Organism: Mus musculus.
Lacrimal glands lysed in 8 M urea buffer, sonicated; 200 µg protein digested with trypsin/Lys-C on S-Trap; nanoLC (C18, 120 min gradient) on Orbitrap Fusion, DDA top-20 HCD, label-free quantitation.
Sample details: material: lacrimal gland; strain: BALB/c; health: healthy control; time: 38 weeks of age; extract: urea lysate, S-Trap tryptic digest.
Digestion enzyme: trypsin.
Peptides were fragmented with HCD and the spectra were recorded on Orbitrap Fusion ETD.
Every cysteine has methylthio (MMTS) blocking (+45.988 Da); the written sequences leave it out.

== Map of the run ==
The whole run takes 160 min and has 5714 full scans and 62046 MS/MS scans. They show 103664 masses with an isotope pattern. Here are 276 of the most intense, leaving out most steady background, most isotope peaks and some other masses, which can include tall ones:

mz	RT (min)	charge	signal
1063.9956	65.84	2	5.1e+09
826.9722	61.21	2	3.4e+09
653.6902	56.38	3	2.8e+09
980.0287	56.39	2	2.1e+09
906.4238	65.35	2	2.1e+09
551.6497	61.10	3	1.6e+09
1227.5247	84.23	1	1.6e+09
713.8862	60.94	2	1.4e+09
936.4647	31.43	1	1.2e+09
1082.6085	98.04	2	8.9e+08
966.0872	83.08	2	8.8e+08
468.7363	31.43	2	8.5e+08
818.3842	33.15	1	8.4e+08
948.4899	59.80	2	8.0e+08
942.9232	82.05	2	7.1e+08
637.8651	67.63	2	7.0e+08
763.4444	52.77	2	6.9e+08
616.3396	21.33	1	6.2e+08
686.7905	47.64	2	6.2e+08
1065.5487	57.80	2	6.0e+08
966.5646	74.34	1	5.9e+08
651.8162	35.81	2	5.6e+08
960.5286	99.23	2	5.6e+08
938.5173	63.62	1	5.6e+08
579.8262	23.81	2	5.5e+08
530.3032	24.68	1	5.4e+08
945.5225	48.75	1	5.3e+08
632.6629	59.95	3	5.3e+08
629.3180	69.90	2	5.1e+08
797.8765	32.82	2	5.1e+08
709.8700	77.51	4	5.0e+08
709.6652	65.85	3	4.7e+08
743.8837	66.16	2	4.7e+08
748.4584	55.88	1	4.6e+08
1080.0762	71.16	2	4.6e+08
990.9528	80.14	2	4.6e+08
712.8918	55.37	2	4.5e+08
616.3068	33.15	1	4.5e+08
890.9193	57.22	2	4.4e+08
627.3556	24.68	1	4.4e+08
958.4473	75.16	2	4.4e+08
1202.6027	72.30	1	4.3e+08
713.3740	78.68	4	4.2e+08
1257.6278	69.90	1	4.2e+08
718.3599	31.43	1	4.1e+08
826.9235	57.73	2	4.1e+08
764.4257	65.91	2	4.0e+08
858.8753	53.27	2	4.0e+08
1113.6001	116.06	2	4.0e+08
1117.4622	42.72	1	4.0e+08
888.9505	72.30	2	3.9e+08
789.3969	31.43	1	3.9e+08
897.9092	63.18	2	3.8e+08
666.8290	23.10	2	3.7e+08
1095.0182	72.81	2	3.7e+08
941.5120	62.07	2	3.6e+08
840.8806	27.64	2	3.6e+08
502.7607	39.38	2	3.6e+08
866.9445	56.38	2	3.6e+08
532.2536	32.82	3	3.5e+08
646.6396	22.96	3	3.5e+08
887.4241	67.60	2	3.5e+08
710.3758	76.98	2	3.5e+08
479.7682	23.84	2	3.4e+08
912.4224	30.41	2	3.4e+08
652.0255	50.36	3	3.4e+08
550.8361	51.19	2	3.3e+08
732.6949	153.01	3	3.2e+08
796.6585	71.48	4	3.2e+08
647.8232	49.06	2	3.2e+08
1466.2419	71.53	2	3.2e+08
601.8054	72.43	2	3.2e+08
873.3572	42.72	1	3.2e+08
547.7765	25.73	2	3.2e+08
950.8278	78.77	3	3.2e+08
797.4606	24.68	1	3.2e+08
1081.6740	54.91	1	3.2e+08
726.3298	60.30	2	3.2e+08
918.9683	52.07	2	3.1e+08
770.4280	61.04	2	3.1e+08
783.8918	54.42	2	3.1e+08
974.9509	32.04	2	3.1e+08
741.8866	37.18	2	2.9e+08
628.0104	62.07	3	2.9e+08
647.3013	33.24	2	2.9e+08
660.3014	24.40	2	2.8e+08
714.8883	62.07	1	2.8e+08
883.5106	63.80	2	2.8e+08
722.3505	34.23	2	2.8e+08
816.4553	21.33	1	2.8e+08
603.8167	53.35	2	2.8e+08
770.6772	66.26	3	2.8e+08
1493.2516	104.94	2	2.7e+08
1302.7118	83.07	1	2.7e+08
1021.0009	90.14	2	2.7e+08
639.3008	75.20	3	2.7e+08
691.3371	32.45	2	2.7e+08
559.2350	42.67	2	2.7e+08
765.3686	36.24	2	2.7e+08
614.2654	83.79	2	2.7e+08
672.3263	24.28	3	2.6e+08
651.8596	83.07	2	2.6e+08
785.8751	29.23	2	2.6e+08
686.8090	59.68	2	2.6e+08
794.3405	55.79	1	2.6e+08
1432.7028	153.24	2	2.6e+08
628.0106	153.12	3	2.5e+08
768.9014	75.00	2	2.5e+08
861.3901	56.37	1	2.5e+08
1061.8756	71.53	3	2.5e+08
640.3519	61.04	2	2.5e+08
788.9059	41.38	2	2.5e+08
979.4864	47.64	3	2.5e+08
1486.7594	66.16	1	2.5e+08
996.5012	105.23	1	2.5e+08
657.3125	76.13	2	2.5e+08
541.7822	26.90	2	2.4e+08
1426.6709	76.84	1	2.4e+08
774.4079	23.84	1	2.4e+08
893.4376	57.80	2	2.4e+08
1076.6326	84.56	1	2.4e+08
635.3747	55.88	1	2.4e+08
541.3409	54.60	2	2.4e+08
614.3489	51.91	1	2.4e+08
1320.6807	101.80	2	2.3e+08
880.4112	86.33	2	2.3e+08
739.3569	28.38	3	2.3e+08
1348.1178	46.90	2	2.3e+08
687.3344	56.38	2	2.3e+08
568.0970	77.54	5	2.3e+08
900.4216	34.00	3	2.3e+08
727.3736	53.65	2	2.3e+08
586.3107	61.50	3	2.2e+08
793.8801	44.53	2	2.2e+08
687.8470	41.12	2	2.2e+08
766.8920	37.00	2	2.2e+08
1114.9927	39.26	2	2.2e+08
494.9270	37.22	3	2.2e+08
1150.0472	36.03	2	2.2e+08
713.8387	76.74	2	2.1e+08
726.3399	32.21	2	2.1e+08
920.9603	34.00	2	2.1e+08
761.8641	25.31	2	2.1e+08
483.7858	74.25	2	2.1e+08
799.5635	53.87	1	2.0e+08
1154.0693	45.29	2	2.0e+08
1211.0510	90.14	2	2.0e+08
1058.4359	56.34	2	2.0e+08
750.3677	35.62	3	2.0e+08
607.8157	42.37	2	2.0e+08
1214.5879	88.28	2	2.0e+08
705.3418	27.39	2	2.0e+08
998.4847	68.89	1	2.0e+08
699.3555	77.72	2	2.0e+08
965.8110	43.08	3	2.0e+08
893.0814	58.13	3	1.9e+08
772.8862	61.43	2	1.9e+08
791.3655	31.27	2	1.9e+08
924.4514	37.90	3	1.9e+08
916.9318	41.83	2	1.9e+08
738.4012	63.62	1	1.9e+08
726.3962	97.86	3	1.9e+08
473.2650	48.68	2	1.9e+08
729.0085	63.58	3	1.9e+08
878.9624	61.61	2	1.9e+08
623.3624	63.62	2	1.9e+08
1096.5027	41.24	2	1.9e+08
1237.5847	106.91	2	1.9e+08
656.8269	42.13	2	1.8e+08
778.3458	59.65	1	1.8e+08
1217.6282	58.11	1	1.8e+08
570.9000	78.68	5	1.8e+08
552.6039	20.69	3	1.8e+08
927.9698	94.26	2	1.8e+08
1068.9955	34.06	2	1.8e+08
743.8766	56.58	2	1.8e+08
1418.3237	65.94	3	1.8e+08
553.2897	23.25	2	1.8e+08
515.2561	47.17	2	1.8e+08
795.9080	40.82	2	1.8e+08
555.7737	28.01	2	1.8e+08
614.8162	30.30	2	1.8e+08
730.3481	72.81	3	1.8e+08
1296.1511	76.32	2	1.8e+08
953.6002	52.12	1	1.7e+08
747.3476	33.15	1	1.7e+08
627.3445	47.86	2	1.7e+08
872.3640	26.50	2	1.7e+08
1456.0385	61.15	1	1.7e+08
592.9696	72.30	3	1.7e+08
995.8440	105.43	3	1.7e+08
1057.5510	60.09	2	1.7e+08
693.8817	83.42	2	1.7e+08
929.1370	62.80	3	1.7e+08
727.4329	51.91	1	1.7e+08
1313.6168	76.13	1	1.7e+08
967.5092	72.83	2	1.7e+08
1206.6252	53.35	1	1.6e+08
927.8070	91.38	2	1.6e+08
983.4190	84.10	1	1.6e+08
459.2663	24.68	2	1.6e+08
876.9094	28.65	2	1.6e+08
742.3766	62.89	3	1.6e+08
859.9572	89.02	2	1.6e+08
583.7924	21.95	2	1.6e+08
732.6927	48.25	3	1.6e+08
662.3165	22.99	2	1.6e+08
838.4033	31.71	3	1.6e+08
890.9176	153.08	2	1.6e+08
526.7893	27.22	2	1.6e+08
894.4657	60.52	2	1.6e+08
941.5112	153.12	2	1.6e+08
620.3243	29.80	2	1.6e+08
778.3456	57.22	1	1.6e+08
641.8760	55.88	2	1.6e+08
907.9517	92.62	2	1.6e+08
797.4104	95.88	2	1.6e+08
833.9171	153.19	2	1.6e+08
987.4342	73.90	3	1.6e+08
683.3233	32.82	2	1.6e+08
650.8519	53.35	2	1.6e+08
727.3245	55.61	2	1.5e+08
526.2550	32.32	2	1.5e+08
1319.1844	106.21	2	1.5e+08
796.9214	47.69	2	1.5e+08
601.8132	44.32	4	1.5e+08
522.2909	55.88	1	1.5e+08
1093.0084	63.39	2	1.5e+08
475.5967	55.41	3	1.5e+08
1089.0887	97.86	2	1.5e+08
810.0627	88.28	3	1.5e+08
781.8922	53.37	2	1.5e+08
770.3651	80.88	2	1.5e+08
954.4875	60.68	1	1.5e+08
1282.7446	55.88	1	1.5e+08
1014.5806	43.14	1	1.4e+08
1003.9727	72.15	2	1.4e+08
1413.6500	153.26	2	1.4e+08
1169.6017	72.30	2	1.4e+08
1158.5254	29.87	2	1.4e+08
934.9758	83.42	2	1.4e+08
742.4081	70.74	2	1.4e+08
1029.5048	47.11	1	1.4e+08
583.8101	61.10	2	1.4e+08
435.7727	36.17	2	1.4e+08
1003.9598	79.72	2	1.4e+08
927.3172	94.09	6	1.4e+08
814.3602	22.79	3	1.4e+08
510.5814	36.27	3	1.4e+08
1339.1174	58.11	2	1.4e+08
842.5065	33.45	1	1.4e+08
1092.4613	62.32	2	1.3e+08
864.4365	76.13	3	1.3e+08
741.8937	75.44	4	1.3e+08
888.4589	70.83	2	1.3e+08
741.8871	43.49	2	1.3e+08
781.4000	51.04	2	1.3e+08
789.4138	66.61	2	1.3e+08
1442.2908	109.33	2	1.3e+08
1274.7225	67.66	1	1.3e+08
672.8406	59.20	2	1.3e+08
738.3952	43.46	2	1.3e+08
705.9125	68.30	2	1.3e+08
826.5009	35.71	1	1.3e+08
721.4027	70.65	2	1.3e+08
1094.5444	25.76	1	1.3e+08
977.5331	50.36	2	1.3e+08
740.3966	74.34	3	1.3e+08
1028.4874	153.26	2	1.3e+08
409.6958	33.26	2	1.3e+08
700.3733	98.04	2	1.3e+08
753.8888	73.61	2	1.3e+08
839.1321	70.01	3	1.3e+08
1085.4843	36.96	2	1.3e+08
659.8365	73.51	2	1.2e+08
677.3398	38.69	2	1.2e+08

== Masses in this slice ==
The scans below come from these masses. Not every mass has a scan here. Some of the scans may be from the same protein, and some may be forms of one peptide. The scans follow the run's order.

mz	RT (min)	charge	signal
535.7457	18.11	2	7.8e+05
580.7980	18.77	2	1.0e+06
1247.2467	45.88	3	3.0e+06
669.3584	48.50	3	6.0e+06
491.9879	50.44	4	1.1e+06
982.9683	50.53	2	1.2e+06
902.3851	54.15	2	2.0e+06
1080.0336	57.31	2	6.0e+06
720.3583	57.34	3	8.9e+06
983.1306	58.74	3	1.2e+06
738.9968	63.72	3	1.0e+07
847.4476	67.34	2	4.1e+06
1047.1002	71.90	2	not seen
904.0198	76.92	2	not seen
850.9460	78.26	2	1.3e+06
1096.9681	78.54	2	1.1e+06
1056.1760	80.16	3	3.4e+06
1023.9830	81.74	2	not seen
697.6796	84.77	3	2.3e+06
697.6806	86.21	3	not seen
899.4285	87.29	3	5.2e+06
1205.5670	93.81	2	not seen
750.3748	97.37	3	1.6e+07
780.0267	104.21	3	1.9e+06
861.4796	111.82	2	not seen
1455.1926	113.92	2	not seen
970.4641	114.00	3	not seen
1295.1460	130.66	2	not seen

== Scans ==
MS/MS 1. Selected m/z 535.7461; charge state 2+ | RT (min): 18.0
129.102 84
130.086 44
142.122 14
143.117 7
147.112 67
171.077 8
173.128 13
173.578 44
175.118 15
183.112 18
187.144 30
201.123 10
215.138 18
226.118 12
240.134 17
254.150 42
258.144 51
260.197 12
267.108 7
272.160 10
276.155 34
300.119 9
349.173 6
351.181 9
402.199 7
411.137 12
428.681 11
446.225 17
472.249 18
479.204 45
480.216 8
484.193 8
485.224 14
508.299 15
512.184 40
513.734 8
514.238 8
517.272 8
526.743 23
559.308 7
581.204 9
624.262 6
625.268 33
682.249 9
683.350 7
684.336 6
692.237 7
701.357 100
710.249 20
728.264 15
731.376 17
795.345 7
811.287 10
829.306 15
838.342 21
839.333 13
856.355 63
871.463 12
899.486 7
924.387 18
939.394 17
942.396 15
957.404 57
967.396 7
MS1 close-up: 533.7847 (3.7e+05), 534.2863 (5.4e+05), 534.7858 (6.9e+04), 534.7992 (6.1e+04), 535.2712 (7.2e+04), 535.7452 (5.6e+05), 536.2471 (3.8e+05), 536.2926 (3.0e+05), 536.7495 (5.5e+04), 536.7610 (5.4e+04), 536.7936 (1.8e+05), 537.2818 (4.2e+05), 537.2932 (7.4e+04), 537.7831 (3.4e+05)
Candidate: KTLESDCTK, 90%
Protein: Conserved oligomeric Golgi complex subunit 4 (Cog4, Q8R1U1)
Assignments:
129.102 y1-H2O
130.086 y1-NH3
147.112 y1
512.184 y4
526.743 precursor-H2O++
559.308 b5
581.204 y5-H2O
710.249 y6-H2O
728.264 y6
924.387 b8
942.396 y8
Likely interfering peptide: VTAVPSQNQK [z=2] - b2 201.123, b3 272.160, y4 517.272, y6 701.357, y8 871.463

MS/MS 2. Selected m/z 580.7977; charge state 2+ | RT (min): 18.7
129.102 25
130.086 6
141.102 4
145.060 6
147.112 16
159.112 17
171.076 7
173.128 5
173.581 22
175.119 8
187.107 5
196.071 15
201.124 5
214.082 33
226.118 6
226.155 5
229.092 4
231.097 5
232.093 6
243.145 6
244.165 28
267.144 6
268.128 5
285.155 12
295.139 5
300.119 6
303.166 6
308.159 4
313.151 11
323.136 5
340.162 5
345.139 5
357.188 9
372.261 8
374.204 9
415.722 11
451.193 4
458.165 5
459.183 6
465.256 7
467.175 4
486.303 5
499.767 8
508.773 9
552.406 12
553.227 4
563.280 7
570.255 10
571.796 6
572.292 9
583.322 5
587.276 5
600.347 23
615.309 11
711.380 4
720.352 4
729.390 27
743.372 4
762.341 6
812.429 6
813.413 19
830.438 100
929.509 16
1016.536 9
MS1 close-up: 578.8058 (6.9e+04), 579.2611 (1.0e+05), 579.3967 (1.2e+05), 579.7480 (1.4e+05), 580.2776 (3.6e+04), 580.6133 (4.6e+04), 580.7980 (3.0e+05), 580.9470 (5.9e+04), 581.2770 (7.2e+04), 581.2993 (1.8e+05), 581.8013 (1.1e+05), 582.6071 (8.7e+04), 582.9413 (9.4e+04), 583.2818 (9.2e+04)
Candidate: GSSVTENNKPK, 99%
Protein: Transport and Golgi organization protein 1 homolog (Mia3, Q8BI84)
Assignments:
129.102 y1-H2O
130.086 y1-NH3
145.060 b2
147.112 y1
159.112 internal-SV-CO
173.128 internal-VT-CO
187.107 internal-SV
201.124 internal-VT
214.082 b3-H2O
226.155 y2-H2O
229.092 internal-NN
231.097 internal-TE
232.093 b3
243.145 internal-NK
244.165 y2
313.151 b4-H2O
345.139 internal-TEN
357.188 internal-NNK
372.261 y3
415.722 y7++
459.183 internal-TENN
465.256 y8++
486.303 y4
499.767 y9-H2O++
508.773 y9++
571.796 precursor-H2O++
572.292 precursor-NH3++
583.322 y5-NH3
600.347 y5
711.380 y6-H2O
729.390 y6
812.429 y7-H2O
813.413 y7-NH3
830.438 y7
929.509 y8
1016.536 y9

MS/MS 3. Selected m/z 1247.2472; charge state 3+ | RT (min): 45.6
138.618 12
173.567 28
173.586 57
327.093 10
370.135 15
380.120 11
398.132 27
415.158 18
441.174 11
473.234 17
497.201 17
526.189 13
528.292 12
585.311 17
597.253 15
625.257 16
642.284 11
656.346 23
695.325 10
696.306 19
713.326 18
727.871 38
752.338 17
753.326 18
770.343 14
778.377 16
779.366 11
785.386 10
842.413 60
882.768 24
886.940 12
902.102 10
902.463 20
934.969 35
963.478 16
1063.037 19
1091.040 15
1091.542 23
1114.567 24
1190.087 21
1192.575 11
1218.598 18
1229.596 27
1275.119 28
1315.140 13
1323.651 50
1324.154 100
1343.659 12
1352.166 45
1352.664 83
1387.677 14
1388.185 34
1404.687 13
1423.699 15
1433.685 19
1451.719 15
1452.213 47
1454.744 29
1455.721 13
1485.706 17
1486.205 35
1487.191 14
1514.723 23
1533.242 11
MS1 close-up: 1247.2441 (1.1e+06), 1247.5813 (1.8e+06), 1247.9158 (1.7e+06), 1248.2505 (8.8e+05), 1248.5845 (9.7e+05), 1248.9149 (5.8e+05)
Candidate: no peptide assigned

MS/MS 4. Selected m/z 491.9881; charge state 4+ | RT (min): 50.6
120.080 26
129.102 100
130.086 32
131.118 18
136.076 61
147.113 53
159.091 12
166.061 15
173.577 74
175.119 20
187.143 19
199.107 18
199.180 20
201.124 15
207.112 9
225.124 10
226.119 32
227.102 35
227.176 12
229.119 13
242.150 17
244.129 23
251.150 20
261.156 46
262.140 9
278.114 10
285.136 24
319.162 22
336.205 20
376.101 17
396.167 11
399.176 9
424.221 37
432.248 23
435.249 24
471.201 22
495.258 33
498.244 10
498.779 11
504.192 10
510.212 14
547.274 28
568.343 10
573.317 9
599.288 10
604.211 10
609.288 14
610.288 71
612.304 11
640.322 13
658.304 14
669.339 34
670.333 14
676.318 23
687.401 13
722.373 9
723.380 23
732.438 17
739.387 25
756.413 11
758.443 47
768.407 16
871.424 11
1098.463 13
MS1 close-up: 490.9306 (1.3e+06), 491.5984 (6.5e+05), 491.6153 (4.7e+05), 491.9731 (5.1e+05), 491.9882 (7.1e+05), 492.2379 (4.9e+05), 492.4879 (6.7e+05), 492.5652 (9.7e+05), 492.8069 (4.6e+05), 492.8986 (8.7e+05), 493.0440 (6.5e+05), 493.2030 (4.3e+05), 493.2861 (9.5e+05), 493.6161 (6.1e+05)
Candidate: LQFHNVKPECLDAYNK, 99%
Protein: Protein NipSnap homolog 2 (Nipsnap2, O55126)
Assignments:
120.080 immonium F
129.102 y1-H2O
130.086 y1-NH3
136.076 immonium Y
147.113 y1
225.124 b2-NH3
242.150 b2
244.129 y2-NH3
261.156 y2
376.101 internal-PEC
399.176 internal-FHN
424.221 y3
495.258 y4
498.244 internal-FHNV
504.192 internal-KPEC
604.211 internal-PECLD
610.288 y5
640.322 b5
669.339 b11-H2O++
722.373 b6-NH3
739.387 b6
1098.463 y9

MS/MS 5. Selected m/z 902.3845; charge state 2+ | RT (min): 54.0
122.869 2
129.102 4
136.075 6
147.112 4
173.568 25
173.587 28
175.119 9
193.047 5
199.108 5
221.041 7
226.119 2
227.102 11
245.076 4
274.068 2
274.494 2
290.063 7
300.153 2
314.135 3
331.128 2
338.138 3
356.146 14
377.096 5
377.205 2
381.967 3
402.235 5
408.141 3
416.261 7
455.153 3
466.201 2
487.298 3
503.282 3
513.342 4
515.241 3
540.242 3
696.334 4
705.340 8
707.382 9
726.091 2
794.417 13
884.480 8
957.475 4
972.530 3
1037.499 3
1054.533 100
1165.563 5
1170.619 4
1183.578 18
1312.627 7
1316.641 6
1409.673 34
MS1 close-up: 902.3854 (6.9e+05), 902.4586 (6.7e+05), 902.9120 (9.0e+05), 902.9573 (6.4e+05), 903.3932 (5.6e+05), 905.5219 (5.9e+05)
Candidate: CASSPEEPYSGYAGALR, 99%
Protein: Lactotransferrin (Ltf, P08071)
Assignments:
136.075 immonium Y
175.119 y1
193.047 a2
199.108 internal-PE-CO
221.041 b2
227.102 internal-PE
290.063 b3-H2O
314.135 internal-SPE
356.146 internal-PEE
377.096 b4-H2O
416.261 y4
487.298 y5
696.334 y13-H2O++
705.340 y13++
707.382 y7
794.417 y8
957.475 y9
1037.499 y10-NH3
1054.533 y10
1165.563 y11-H2O
1183.578 y11
1312.627 y12
1409.673 y13

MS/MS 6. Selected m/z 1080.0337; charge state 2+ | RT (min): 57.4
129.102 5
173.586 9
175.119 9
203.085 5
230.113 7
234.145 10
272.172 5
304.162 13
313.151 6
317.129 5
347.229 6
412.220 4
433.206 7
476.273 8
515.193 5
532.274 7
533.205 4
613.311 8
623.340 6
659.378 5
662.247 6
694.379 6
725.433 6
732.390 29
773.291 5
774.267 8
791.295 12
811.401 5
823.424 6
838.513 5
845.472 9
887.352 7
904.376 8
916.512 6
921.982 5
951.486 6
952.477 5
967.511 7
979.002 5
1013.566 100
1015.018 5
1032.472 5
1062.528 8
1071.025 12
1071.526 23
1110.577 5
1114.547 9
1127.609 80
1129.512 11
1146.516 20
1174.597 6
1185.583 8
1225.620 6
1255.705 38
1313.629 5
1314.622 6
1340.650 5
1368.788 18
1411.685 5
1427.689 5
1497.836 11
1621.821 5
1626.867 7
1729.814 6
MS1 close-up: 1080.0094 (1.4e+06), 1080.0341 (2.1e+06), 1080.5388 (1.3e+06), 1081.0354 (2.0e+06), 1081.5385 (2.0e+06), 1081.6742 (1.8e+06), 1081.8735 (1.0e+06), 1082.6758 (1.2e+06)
Candidate: MANSEEELKNPAISLVEER, 99%
Protein: Carbohydrate sulfotransferase 1 (Chst1, Q9EQC0)
Assignments:
175.119 y1
203.085 b2
304.162 y2
317.129 b3
433.206 y3
515.193 b5-H2O
532.274 y4
533.205 b5
662.247 b6
732.390 y6
774.267 b7-NH3
791.295 b7
845.472 y7
887.352 b8-NH3
904.376 b8
916.512 y8
921.982 y16++
979.002 y17++
1013.566 y9
1032.472 b9
1071.025 precursor-H2O++
1071.526 precursor-NH3++
1110.577 y10-NH3
1127.609 y10
1146.516 b10
1255.705 y11
1368.788 y12
1427.689 b13
1497.836 y13
1626.867 y14

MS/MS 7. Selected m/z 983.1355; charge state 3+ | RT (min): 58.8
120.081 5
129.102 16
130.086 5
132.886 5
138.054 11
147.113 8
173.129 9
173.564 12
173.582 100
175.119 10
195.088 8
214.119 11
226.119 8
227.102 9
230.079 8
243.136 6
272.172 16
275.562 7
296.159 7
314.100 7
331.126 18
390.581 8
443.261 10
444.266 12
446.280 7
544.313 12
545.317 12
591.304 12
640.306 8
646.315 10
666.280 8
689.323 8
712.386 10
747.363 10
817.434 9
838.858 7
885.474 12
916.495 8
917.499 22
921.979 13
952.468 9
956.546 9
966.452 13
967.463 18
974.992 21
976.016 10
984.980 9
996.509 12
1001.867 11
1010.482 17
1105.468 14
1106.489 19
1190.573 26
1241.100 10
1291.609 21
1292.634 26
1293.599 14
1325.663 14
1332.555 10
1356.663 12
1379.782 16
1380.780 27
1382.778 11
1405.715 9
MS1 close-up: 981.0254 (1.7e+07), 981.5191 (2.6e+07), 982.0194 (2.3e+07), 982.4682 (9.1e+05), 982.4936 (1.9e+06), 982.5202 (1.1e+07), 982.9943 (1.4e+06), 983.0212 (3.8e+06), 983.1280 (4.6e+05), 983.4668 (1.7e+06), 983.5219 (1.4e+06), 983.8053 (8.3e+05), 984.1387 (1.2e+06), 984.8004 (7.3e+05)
Candidate: TNDVKDSETDPELVITGEEKDIQESR, 90%
Protein: Transport and Golgi organization protein 1 homolog (Mia3, Q8BI84)
Assignments:
175.119 y1
314.100 b3-NH3
331.126 b3
646.315 y11++
666.280 b12++
747.363 y6
921.979 y16++
1105.468 b10
1190.573 y10
1291.609 y11

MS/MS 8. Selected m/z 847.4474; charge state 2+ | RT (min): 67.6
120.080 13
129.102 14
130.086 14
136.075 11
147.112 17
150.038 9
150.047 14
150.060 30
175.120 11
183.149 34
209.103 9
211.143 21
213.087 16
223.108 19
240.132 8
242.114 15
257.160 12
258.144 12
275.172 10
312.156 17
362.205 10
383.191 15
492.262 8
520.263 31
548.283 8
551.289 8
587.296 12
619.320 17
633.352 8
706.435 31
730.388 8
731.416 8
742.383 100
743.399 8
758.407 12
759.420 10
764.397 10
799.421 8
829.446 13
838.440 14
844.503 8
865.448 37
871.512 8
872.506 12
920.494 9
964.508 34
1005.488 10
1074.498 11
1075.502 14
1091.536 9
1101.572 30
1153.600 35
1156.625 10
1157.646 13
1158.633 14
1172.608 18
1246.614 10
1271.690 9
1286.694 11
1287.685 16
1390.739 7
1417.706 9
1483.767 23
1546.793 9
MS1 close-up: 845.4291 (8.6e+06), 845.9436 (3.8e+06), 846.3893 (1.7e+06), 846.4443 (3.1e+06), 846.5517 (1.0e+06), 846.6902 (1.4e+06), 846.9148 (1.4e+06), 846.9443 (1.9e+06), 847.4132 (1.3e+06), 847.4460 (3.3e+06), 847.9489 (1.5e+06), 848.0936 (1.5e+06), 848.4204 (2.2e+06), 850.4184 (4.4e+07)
Candidate: PLPDVAHVTMLSASQK, 99%
Protein: Cytochrome c oxidase subunit 4 isoform 1, mitochondrial (Cox4i1, P19783)
Assignments:
129.102 y1-H2O
130.086 y1-NH3
147.112 y1
183.149 a2
209.103 internal-AH
211.143 b2
213.087 internal-PD
257.160 y2-H2O
258.144 y2-NH3
275.172 y2
312.156 internal-PDV
362.205 y3
383.191 internal-PDVA
520.263 y5
551.289 y10++
619.320 internal-PDVAHV
633.352 y6
730.388 b7
742.383 y14++
764.397 y7
829.446 b8
838.440 precursor-H2O++
865.448 y8
964.508 y9
1101.572 y10
1156.625 b11-H2O
1172.608 y11
1271.690 y12
1483.767 y14

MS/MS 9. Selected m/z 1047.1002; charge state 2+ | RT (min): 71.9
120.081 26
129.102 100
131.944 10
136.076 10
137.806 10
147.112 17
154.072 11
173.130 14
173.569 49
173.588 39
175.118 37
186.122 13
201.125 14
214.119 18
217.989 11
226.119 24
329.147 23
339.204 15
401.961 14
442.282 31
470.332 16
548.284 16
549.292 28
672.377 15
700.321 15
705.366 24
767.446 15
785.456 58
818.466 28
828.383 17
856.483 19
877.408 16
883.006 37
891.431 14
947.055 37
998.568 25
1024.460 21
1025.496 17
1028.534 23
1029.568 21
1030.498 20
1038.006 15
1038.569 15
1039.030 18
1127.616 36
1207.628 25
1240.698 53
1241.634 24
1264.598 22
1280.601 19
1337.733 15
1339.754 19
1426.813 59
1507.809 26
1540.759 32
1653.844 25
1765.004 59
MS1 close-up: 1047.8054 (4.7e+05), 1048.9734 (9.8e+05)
Candidate: SLKPGALSVIENVPTIEGLR, 90%
Protein: STAM-binding protein (Stambp, Q9CQ26)
Assignments:
173.130 a2
175.118 y1
201.125 b2
226.119 internal-PGA
339.204 internal-PGAL
767.446 y7-H2O
785.456 y7
883.006 y17++
947.055 y18++
998.568 y9
1127.616 y10
1240.698 y11
1339.754 y12
1426.813 y13
1765.004 y17

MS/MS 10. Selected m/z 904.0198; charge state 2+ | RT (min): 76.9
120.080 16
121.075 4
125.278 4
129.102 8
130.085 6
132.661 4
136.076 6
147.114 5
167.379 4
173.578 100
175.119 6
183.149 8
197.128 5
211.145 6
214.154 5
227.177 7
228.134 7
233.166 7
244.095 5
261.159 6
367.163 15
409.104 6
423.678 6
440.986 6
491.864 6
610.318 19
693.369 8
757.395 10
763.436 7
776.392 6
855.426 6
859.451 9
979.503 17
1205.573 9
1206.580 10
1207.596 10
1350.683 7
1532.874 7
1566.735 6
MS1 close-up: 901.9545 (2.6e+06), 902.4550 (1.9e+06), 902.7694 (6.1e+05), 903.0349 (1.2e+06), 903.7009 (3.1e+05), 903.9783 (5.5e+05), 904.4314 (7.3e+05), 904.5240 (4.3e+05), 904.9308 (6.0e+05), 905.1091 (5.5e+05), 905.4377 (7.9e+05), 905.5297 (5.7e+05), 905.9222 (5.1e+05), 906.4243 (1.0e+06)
Candidate: no peptide assigned

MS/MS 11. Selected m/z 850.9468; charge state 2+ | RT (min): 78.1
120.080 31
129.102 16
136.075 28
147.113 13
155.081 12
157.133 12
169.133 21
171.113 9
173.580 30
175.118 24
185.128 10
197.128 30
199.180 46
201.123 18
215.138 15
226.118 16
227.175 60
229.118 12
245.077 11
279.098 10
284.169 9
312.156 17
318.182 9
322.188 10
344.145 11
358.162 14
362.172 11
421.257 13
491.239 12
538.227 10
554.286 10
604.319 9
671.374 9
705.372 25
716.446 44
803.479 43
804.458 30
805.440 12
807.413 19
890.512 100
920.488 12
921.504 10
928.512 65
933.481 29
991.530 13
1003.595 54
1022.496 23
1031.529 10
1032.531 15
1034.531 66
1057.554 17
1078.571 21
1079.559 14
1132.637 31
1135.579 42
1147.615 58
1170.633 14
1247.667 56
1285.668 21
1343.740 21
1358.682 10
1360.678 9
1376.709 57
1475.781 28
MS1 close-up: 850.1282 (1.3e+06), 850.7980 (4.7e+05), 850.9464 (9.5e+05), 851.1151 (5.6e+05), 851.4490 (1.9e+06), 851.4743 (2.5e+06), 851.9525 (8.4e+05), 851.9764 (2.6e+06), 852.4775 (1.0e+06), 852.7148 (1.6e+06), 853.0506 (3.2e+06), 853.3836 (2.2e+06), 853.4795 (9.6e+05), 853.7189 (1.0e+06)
Candidate: ELDPVLTEVTLMNAR, 99%
Protein: Conserved oligomeric Golgi complex subunit 4 (Cog4, Q8R1U1)
Assignments:
175.118 y1
215.138 a2
358.162 b3
491.239 y4
554.286 b5
604.319 y5
705.372 y6
933.481 y8
1034.531 y9
1079.559 b10-H2O
1147.615 y10
1343.740 y12

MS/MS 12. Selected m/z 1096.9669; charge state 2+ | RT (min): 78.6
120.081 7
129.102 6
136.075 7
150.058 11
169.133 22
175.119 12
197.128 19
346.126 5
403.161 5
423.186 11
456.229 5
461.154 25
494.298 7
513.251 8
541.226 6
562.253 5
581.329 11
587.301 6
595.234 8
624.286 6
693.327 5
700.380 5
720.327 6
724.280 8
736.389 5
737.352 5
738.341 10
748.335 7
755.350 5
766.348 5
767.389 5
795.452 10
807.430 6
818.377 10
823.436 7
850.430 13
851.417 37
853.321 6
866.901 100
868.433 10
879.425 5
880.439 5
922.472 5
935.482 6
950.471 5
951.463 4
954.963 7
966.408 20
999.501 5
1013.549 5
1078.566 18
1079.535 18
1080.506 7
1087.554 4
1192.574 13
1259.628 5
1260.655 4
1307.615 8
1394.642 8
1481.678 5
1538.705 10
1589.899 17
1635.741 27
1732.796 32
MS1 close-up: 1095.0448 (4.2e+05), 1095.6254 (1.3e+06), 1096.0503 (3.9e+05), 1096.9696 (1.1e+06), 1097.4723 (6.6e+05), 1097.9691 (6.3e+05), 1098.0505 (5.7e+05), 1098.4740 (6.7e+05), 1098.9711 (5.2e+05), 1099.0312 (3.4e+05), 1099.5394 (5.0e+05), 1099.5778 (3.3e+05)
Candidate: PVCDPPGSSDLILEEGDCVR, 99%
Protein: Carbohydrate sulfotransferase 1 (Chst1, Q9EQC0)
Assignments:
169.133 a2
175.119 y1
197.128 b2
346.126 b3
423.186 y3
461.154 b4
541.226 internal-PPGSSD
595.234 y5
724.280 y6
818.377 y15++
853.321 y7
866.901 y16++
966.408 y8
1192.574 y10
1307.615 y11
1394.642 y12
1481.678 y13
1538.705 y14
1635.741 y15
1732.796 y16

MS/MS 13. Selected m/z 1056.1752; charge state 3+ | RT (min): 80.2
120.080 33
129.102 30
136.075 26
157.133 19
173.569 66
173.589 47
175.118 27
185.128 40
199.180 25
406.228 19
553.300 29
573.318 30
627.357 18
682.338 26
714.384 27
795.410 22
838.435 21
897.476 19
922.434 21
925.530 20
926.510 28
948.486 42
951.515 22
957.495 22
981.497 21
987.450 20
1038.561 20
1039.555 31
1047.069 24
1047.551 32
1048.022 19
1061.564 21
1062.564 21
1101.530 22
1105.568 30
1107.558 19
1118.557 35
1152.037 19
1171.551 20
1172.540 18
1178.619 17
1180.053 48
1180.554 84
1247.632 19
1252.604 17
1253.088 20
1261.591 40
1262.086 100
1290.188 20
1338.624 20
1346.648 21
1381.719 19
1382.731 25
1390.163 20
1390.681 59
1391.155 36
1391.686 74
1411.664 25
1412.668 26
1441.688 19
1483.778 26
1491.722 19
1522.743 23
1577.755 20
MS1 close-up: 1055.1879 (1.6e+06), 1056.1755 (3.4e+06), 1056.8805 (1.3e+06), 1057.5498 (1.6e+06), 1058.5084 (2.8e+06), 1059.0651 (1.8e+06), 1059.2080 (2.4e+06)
Candidate: IATTSGLYGTNLMEHTEIDHWLEFSATK via the M+1 peak, 90%
Protein: Bifunctional glutamate/proline--tRNA ligase (Eprs1, Q8CGC7)
Assignments:
120.080 immonium F
129.102 y1-H2O
136.075 immonium Y
157.133 a2
185.128 b2
406.228 y4
553.300 y5
682.338 y6
795.410 y7
981.497 y8
987.450 y16++
1101.530 y9-NH3
1118.557 y9
1171.551 y20-NH3++
1180.053 y20++
1180.554 y20++ iso1
1253.088 y21-NH3++
1261.591 y21++
1262.086 y21++ iso1
1346.648 y11
1390.163 y24++

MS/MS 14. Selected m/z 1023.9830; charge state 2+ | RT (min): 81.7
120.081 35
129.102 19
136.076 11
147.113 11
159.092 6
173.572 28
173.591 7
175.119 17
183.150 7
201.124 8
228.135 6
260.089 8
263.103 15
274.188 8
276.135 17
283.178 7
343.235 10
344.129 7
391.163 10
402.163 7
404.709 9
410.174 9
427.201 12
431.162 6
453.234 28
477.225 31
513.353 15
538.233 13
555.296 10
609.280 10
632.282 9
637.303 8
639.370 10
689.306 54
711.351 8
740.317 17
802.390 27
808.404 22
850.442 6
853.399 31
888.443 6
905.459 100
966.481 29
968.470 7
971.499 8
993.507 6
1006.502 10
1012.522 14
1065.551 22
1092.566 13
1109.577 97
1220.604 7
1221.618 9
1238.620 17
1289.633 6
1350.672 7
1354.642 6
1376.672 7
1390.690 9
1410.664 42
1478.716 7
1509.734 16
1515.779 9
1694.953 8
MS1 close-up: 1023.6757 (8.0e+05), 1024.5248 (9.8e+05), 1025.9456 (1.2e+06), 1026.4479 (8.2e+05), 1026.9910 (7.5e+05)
Candidate: FDFQVGDEPPILPDMGNR, 99%
Protein: Transmembrane emp24 domain-containing protein 3 (Tmed3, Q78IS1)
Assignments:
120.081 immonium F
175.119 y1
228.135 internal-QV
263.103 b2
276.135 internal-FQ
344.129 internal-PDM
391.163 internal-DFQ
410.174 b3
477.225 y4
538.233 b4
555.296 y10++
637.303 b5
689.306 y6
802.390 y7
1012.522 y9
1092.566 y10-NH3
1109.577 y10
1220.604 y11-H2O
1221.618 y11-H2O iso1
1238.620 y11
1410.664 y13
1509.734 y14

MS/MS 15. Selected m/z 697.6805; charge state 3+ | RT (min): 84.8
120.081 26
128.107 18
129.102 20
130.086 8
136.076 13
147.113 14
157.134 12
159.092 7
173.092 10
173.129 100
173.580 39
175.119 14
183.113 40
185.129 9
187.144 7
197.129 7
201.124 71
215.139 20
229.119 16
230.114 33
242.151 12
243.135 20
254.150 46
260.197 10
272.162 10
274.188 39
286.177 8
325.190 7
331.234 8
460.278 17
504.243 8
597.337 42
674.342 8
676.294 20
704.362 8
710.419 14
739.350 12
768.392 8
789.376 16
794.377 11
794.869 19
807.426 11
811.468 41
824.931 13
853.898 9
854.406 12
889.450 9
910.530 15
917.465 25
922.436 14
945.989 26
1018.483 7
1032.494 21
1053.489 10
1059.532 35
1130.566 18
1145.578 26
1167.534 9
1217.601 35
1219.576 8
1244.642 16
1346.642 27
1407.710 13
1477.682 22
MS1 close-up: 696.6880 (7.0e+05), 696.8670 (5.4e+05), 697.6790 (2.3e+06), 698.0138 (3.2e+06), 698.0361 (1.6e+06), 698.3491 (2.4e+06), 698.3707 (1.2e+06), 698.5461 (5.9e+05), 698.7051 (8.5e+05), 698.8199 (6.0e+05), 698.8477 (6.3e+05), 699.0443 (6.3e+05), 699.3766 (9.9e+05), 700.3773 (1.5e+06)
Candidate: VTALTQMESACVTIHEALK, 99%
Protein: Transmembrane emp24 domain-containing protein 3 (Tmed3, Q78IS1)
Assignments:
129.102 y1-H2O
130.086 y1-NH3
147.113 y1
157.134 internal-AL-CO
173.092 internal-TA
173.129 a2
183.113 b2-H2O
185.129 internal-AL
187.144 internal-LT-CO
197.129 internal-LT-H2O
201.124 b2
215.139 internal-LT
230.114 internal-TQ
254.150 b3-H2O
260.197 y2
272.162 b3
286.177 internal-TAL
331.234 y3
460.278 y4
597.337 y5
710.419 y6
739.350 y13++
794.377 y14-H2O++
794.869 y14-NH3++
811.468 y7
853.898 y15++
854.406 y15++ iso1
910.530 y8
1032.494 b10
1059.532 y9
1130.566 y10
1217.601 y11
1346.642 y12
1477.682 y13

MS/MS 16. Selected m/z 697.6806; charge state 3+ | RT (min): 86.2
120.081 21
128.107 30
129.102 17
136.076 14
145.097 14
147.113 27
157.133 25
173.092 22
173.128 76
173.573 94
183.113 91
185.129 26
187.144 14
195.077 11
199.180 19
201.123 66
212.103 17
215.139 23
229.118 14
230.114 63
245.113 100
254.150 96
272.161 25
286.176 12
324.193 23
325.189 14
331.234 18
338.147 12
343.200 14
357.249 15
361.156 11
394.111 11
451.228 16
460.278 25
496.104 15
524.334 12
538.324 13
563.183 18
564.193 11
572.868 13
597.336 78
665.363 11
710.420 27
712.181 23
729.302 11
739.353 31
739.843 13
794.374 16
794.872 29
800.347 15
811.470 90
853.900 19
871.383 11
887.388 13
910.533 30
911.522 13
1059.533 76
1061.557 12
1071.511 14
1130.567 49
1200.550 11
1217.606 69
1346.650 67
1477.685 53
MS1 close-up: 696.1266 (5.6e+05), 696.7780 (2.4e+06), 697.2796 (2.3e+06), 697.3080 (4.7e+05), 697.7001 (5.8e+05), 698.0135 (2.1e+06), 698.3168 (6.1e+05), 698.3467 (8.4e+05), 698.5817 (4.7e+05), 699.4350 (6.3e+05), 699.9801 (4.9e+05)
Same precursor as scan 15. Shared peaks include scan 15's y8, y9, y10, y11, y12, y13, y13++ and y15++.
Candidate: VTALTQMESACVTIHEALK, 99%
Protein: Transmembrane emp24 domain-containing protein 3 (Tmed3, Q78IS1)
Assignments:
129.102 y1-H2O
145.097 internal-TA-CO
147.113 y1
157.133 internal-AL-CO
173.092 internal-TA
173.128 a2
183.113 b2-H2O
185.129 internal-AL
187.144 internal-LT-CO
201.123 b2
212.103 internal-TQ-H2O
215.139 internal-LT
230.114 internal-TQ
254.150 b3-H2O
272.161 b3
286.176 internal-TAL
325.189 internal-LTQ-H2O
331.234 y3
338.147 internal-HEA
343.200 internal-LTQ
361.156 internal-TQM
451.228 internal-IHEA
460.278 y4
597.336 y5
710.420 y6
739.353 y13++
794.374 y14-H2O++
794.872 y14-NH3++
811.470 y7
853.900 y15++
910.533 y8
1059.533 y9
1130.567 y10
1217.606 y11
1346.650 y12
1477.685 y13

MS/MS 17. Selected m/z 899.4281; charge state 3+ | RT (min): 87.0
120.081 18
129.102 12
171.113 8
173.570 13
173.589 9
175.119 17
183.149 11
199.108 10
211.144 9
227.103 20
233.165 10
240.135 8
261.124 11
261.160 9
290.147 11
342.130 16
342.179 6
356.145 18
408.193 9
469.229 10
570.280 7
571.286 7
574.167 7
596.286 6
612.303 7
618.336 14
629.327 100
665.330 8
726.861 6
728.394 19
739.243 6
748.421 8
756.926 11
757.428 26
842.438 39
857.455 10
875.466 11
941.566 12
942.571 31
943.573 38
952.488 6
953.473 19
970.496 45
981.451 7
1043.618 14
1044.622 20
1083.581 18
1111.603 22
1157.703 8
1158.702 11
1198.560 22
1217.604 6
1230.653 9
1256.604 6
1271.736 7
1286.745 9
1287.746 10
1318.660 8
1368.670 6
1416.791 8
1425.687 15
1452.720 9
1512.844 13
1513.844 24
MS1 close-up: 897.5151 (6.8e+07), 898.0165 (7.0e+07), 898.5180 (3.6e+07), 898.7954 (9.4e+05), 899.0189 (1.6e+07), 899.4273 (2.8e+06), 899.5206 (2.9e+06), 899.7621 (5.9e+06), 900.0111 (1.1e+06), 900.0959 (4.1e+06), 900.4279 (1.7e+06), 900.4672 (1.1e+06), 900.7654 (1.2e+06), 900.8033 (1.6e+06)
Candidate: EKPYFPIPEDCTFIQNVPLEDR, 90%
Protein: Heterogeneous nuclear ribonucleoprotein U (Hnrnpu, Q8VEK3)
Assignments:
120.081 immonium F
175.119 y1
240.135 b2-H2O
290.147 y2
342.130 internal-PED
342.179 internal-QNV
408.193 internal-PYF
612.303 y5-NH3
629.327 y5
665.330 b5
728.394 y6
739.243 internal-PEDCTF
842.438 y7
857.455 b7-H2O
875.466 b7
952.488 y8-H2O
953.473 y8-NH3
970.496 y8
1083.581 y9
1230.653 y10

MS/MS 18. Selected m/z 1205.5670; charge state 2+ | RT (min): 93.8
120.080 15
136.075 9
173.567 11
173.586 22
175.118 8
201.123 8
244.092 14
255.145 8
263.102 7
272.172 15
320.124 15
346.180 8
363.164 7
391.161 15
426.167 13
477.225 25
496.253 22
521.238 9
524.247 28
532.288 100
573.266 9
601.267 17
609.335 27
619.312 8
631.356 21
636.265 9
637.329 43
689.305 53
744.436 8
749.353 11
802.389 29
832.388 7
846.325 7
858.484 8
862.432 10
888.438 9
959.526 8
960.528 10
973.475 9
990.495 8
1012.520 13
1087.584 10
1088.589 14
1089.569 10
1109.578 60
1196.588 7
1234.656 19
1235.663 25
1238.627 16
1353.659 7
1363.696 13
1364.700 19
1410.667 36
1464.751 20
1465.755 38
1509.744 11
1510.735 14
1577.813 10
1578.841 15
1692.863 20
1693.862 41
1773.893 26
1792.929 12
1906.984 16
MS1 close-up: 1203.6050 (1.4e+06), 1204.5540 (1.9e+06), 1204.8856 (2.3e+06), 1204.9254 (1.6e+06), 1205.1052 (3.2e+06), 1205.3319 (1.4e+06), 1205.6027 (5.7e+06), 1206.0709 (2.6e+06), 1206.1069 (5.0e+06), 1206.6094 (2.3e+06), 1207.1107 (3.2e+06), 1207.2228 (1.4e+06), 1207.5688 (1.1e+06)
Relative to scan 14, the neutral mass is about 363.17 Da heavier. The peaks in common include scan 14's y4, y6, y7, y9, y10, y11, y13 and y14.
Candidate: TVYFDFQVGDEPPILPDMGNR, 99%
Protein: Transmembrane emp24 domain-containing protein 3 (Tmed3, Q78IS1)
Assignments:
120.080 immonium F
136.075 immonium Y
175.118 y1
201.123 b2
346.180 y3
426.167 internal-YFD
477.225 y4
689.305 y6
802.389 y7
1012.520 y9
1109.578 y10
1196.588 precursor-H2O++
1238.627 y11
1353.659 y12
1410.667 y13
1509.744 y14
1510.735 y14 iso1
Likely interfering peptide: FDGALNVDLTEFQTNLVPYPR [z=2] - b2 263.102, y2 272.172, b3 320.124, b4 391.161, y4 532.288, y5 631.356, y6 744.436, b8 832.388, y7 858.484, y8 959.526, y9 1087.584, y10 1234.656, y11 1363.696, y12 1464.751, y14 1692.863

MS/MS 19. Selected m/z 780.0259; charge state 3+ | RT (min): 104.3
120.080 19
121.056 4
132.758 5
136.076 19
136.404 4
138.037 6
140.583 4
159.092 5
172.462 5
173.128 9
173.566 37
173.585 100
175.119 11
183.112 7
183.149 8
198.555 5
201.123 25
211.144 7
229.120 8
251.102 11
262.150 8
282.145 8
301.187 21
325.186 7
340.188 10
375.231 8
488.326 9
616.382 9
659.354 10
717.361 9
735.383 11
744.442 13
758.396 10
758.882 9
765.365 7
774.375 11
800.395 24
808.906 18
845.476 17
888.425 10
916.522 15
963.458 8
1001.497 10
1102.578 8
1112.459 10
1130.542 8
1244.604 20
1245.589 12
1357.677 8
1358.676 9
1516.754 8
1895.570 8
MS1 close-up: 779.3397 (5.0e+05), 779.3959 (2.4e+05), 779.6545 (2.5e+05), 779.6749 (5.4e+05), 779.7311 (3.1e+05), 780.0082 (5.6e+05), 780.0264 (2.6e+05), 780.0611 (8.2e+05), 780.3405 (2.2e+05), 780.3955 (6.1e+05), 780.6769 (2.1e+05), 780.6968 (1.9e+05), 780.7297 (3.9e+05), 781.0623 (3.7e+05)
Candidate: LSSCDGLTSAINELNHCLSLR, 99%
Protein: a variant or close relative of Bifunctional glutamate/proline--tRNA ligase (Eprs1, Q8CGC7)
Assignments:
173.128 a2
175.119 y1
183.112 b2-H2O
201.123 b2
375.231 y3
488.326 y4
774.375 y6
800.395 y14-NH3++
808.906 y14++
888.425 y7
1001.497 y8
1130.542 y9
1244.604 y10
1357.677 y11
1358.676 y11 iso1

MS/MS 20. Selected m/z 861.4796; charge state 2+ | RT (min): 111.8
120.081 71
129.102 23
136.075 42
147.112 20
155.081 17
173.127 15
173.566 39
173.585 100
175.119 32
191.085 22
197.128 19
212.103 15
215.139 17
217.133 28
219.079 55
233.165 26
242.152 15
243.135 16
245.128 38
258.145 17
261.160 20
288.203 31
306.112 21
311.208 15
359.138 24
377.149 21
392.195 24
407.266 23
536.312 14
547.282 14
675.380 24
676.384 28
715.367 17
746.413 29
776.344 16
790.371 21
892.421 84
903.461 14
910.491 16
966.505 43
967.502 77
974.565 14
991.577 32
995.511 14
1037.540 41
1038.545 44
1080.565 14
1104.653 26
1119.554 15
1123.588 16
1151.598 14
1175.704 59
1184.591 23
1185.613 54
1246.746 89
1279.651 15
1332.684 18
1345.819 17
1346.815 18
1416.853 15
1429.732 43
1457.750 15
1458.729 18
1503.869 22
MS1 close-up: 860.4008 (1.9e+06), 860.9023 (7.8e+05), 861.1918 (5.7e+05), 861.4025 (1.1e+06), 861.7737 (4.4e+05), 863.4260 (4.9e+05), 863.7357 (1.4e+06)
Candidate: M(ox)ASAVAAIQTLLEFLK, 99%
Protein: Translation initiation factor eIF2B subunit alpha (Eif2b1, Q99LC8)
Assignments:
120.081 immonium F
129.102 y1-H2O
147.112 y1
155.081 b2-CH4SO
191.085 a2
219.079 b2
242.152 internal-AVA
258.145 internal-SAV
306.112 b3
359.138 b4-H2O
377.149 b4
407.266 y3
536.312 y4
974.565 y8-NH3
991.577 y8
1104.653 y9
1175.704 y10
1246.746 y11
1345.819 y12
1346.815 y12 iso1
1416.853 y13
1503.869 y14

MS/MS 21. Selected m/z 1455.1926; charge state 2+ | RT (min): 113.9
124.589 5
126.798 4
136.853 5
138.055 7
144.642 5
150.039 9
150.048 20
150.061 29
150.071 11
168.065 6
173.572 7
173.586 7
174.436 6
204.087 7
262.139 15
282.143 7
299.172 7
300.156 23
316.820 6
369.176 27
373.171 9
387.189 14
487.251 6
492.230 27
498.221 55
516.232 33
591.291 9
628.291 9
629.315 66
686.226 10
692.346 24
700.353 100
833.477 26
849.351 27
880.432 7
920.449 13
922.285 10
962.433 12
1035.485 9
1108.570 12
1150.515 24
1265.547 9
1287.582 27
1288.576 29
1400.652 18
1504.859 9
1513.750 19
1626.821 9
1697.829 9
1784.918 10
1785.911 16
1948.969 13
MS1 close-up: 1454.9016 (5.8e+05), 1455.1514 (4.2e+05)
Candidate: (ac)-ASVSELACIYSALILHDDEVTVTEDK, 99%
Protein: Large ribosomal subunit protein P1 (Rplp1, P47955)
Assignments:
262.139 y2
282.143 b3-H2O
300.156 b3
369.176 b4-H2O
373.171 y3-H2O
387.189 b4
492.230 y4
498.221 b5-H2O
516.232 b5
591.291 y5
629.315 b6
692.346 y6
700.353 b7
849.351 b8
880.432 b16++
920.449 y8
962.433 b9
1035.485 y9
1150.515 y10
1265.547 b12-H2O
1287.582 y11
1288.576 y11 iso1
1400.652 y12
1513.750 y13
1626.821 y14
1784.918 y16
1785.911 y16 iso1

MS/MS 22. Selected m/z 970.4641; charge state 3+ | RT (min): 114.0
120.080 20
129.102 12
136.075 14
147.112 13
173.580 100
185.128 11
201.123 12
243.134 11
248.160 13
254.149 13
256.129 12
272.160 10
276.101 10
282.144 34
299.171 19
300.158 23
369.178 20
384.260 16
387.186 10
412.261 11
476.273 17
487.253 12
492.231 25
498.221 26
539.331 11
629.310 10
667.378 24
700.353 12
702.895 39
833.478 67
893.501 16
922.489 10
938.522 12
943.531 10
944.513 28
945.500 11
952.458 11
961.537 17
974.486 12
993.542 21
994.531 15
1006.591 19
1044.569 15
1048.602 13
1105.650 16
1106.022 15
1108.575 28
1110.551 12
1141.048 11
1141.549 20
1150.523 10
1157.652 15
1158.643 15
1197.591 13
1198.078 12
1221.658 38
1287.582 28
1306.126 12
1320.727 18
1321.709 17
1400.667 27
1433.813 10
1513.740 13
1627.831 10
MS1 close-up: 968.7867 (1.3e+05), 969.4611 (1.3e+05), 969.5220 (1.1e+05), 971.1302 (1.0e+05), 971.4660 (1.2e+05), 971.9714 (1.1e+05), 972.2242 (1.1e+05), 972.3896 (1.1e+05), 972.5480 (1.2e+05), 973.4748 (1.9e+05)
The same neutral mass as scan 21, at another charge and at about the same time. Shared peaks include scan 21's b4, b6, b7, y4, y10, y11, y12 and y13.
Candidate: (ac)-ASVSELACIYSALILHDDEVTVTEDK, 90%
Protein: Large ribosomal subunit protein P1 (Rplp1, P47955)
Assignments:
129.102 y1-H2O
136.075 immonium Y
147.112 y1
272.160 a3
282.144 b3-H2O
300.158 b3
369.178 b4-H2O
387.186 b4
492.231 y4
498.221 b5-H2O
629.310 b6
700.353 b7
974.486 y17++
1141.048 y20++
1141.549 y20++ iso1
1150.523 y10
1197.591 y21++
1287.582 y11
1400.667 y12
1513.740 y13
Likely interfering peptide: ALGGIGPVDLLVNNAALVIM(ox)QPFLEVTK [z=3] - b2 185.128, y2 248.160, b4 299.171, y4 476.273, y7 833.478, y8 961.537, b11 1006.591, y9 1108.575, y10 1221.658, y11 1320.727, y12 1433.813

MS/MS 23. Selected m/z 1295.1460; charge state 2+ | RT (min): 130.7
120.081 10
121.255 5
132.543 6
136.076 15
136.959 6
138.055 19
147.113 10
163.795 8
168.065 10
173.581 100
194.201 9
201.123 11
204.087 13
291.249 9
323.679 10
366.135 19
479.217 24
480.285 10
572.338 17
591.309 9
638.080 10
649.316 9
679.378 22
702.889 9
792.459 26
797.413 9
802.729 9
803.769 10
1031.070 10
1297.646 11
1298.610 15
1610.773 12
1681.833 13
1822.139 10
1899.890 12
Candidate: LSYDIVAFAQNACQQVLAQLGYK, 90%
Protein: Carbohydrate sulfotransferase 1 (Chst1, Q9EQC0)
Assignments:
120.081 immonium F
136.076 immonium Y
147.113 y1
201.123 b2
479.217 b4
480.285 y4
591.309 y5-NH3
679.378 y6
792.459 y7

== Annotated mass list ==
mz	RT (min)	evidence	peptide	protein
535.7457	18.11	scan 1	KTLESDCTK	Cog4
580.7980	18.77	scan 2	GSSVTENNKPK	Mia3
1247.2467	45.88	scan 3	unassigned	-
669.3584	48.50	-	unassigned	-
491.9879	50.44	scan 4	LQFHNVKPECLDAYNK	Nipsnap2
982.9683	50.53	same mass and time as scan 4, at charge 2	LQFHNVKPECLDAYNK	Nipsnap2
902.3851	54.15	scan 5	CASSPEEPYSGYAGALR	Ltf
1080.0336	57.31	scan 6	MANSEEELKNPAISLVEER	Chst1
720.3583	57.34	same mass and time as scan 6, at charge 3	MANSEEELKNPAISLVEER	Chst1
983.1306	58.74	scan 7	TNDVKDSETDPELVITGEEKDIQESR	Mia3
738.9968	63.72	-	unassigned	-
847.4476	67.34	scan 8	PLPDVAHVTMLSASQK	Cox4i1
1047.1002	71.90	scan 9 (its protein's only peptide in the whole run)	SLKPGALSVIENVPTIEGLR	Stambp (rests on one peptide)
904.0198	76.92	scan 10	unassigned	-
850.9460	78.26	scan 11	ELDPVLTEVTLMNAR	Cog4
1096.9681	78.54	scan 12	PVCDPPGSSDLILEEGDCVR	Chst1
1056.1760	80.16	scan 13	IATTSGLYGTNLMEHTEIDHWLEFSATK via the M+1 peak	Eprs1
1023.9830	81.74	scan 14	FDFQVGDEPPILPDMGNR	Tmed3
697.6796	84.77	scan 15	VTALTQMESACVTIHEALK	Tmed3
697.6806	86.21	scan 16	VTALTQMESACVTIHEALK	Tmed3
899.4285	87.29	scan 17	EKPYFPIPEDCTFIQNVPLEDR	Hnrnpu
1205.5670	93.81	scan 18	TVYFDFQVGDEPPILPDMGNR	Tmed3
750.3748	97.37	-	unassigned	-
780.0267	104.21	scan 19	LSSCDGLTSAINELNHCLSLR	a variant or close relative of Eprs1
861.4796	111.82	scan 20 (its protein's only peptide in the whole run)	M(ox)ASAVAAIQTLLEFLK	Eif2b1 (rests on one peptide)
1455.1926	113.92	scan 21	(ac)-ASVSELACIYSALILHDDEVTVTEDK	Rplp1
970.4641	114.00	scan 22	(ac)-ASVSELACIYSALILHDDEVTVTEDK	Rplp1
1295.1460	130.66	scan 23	LSYDIVAFAQNACQQVLAQLGYK	Chst1

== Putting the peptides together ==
- Scans 1 and 11: 2 peptides of Conserved oligomeric Golgi complex subunit 4 (Cog4, Q8R1U1). These scans cover residues 351-365 and 563-571 of its 785 residues.
- Scans 2 and 7: 2 peptides of Transport and Golgi organization protein 1 homolog (Mia3, Q8BI84). These scans cover residues 435-460 and 548-558 of its 1930 residues.
- Scans 6, 12 and 23: 3 peptides of Carbohydrate sulfotransferase 1 (Chst1, Q9EQC0). These scans cover residues 164-183 and 364-405 of its 411 residues.
- Scans 13 and 19: 2 peptides of Bifunctional glutamate/proline--tRNA ligase (Eprs1, Q8CGC7) or of its close relatives.
- Scans 14, 15, 16 and 18: 3 peptides of Transmembrane emp24 domain-containing protein 3 (Tmed3, Q78IS1). These scans cover residues 117-156 of its 221 residues.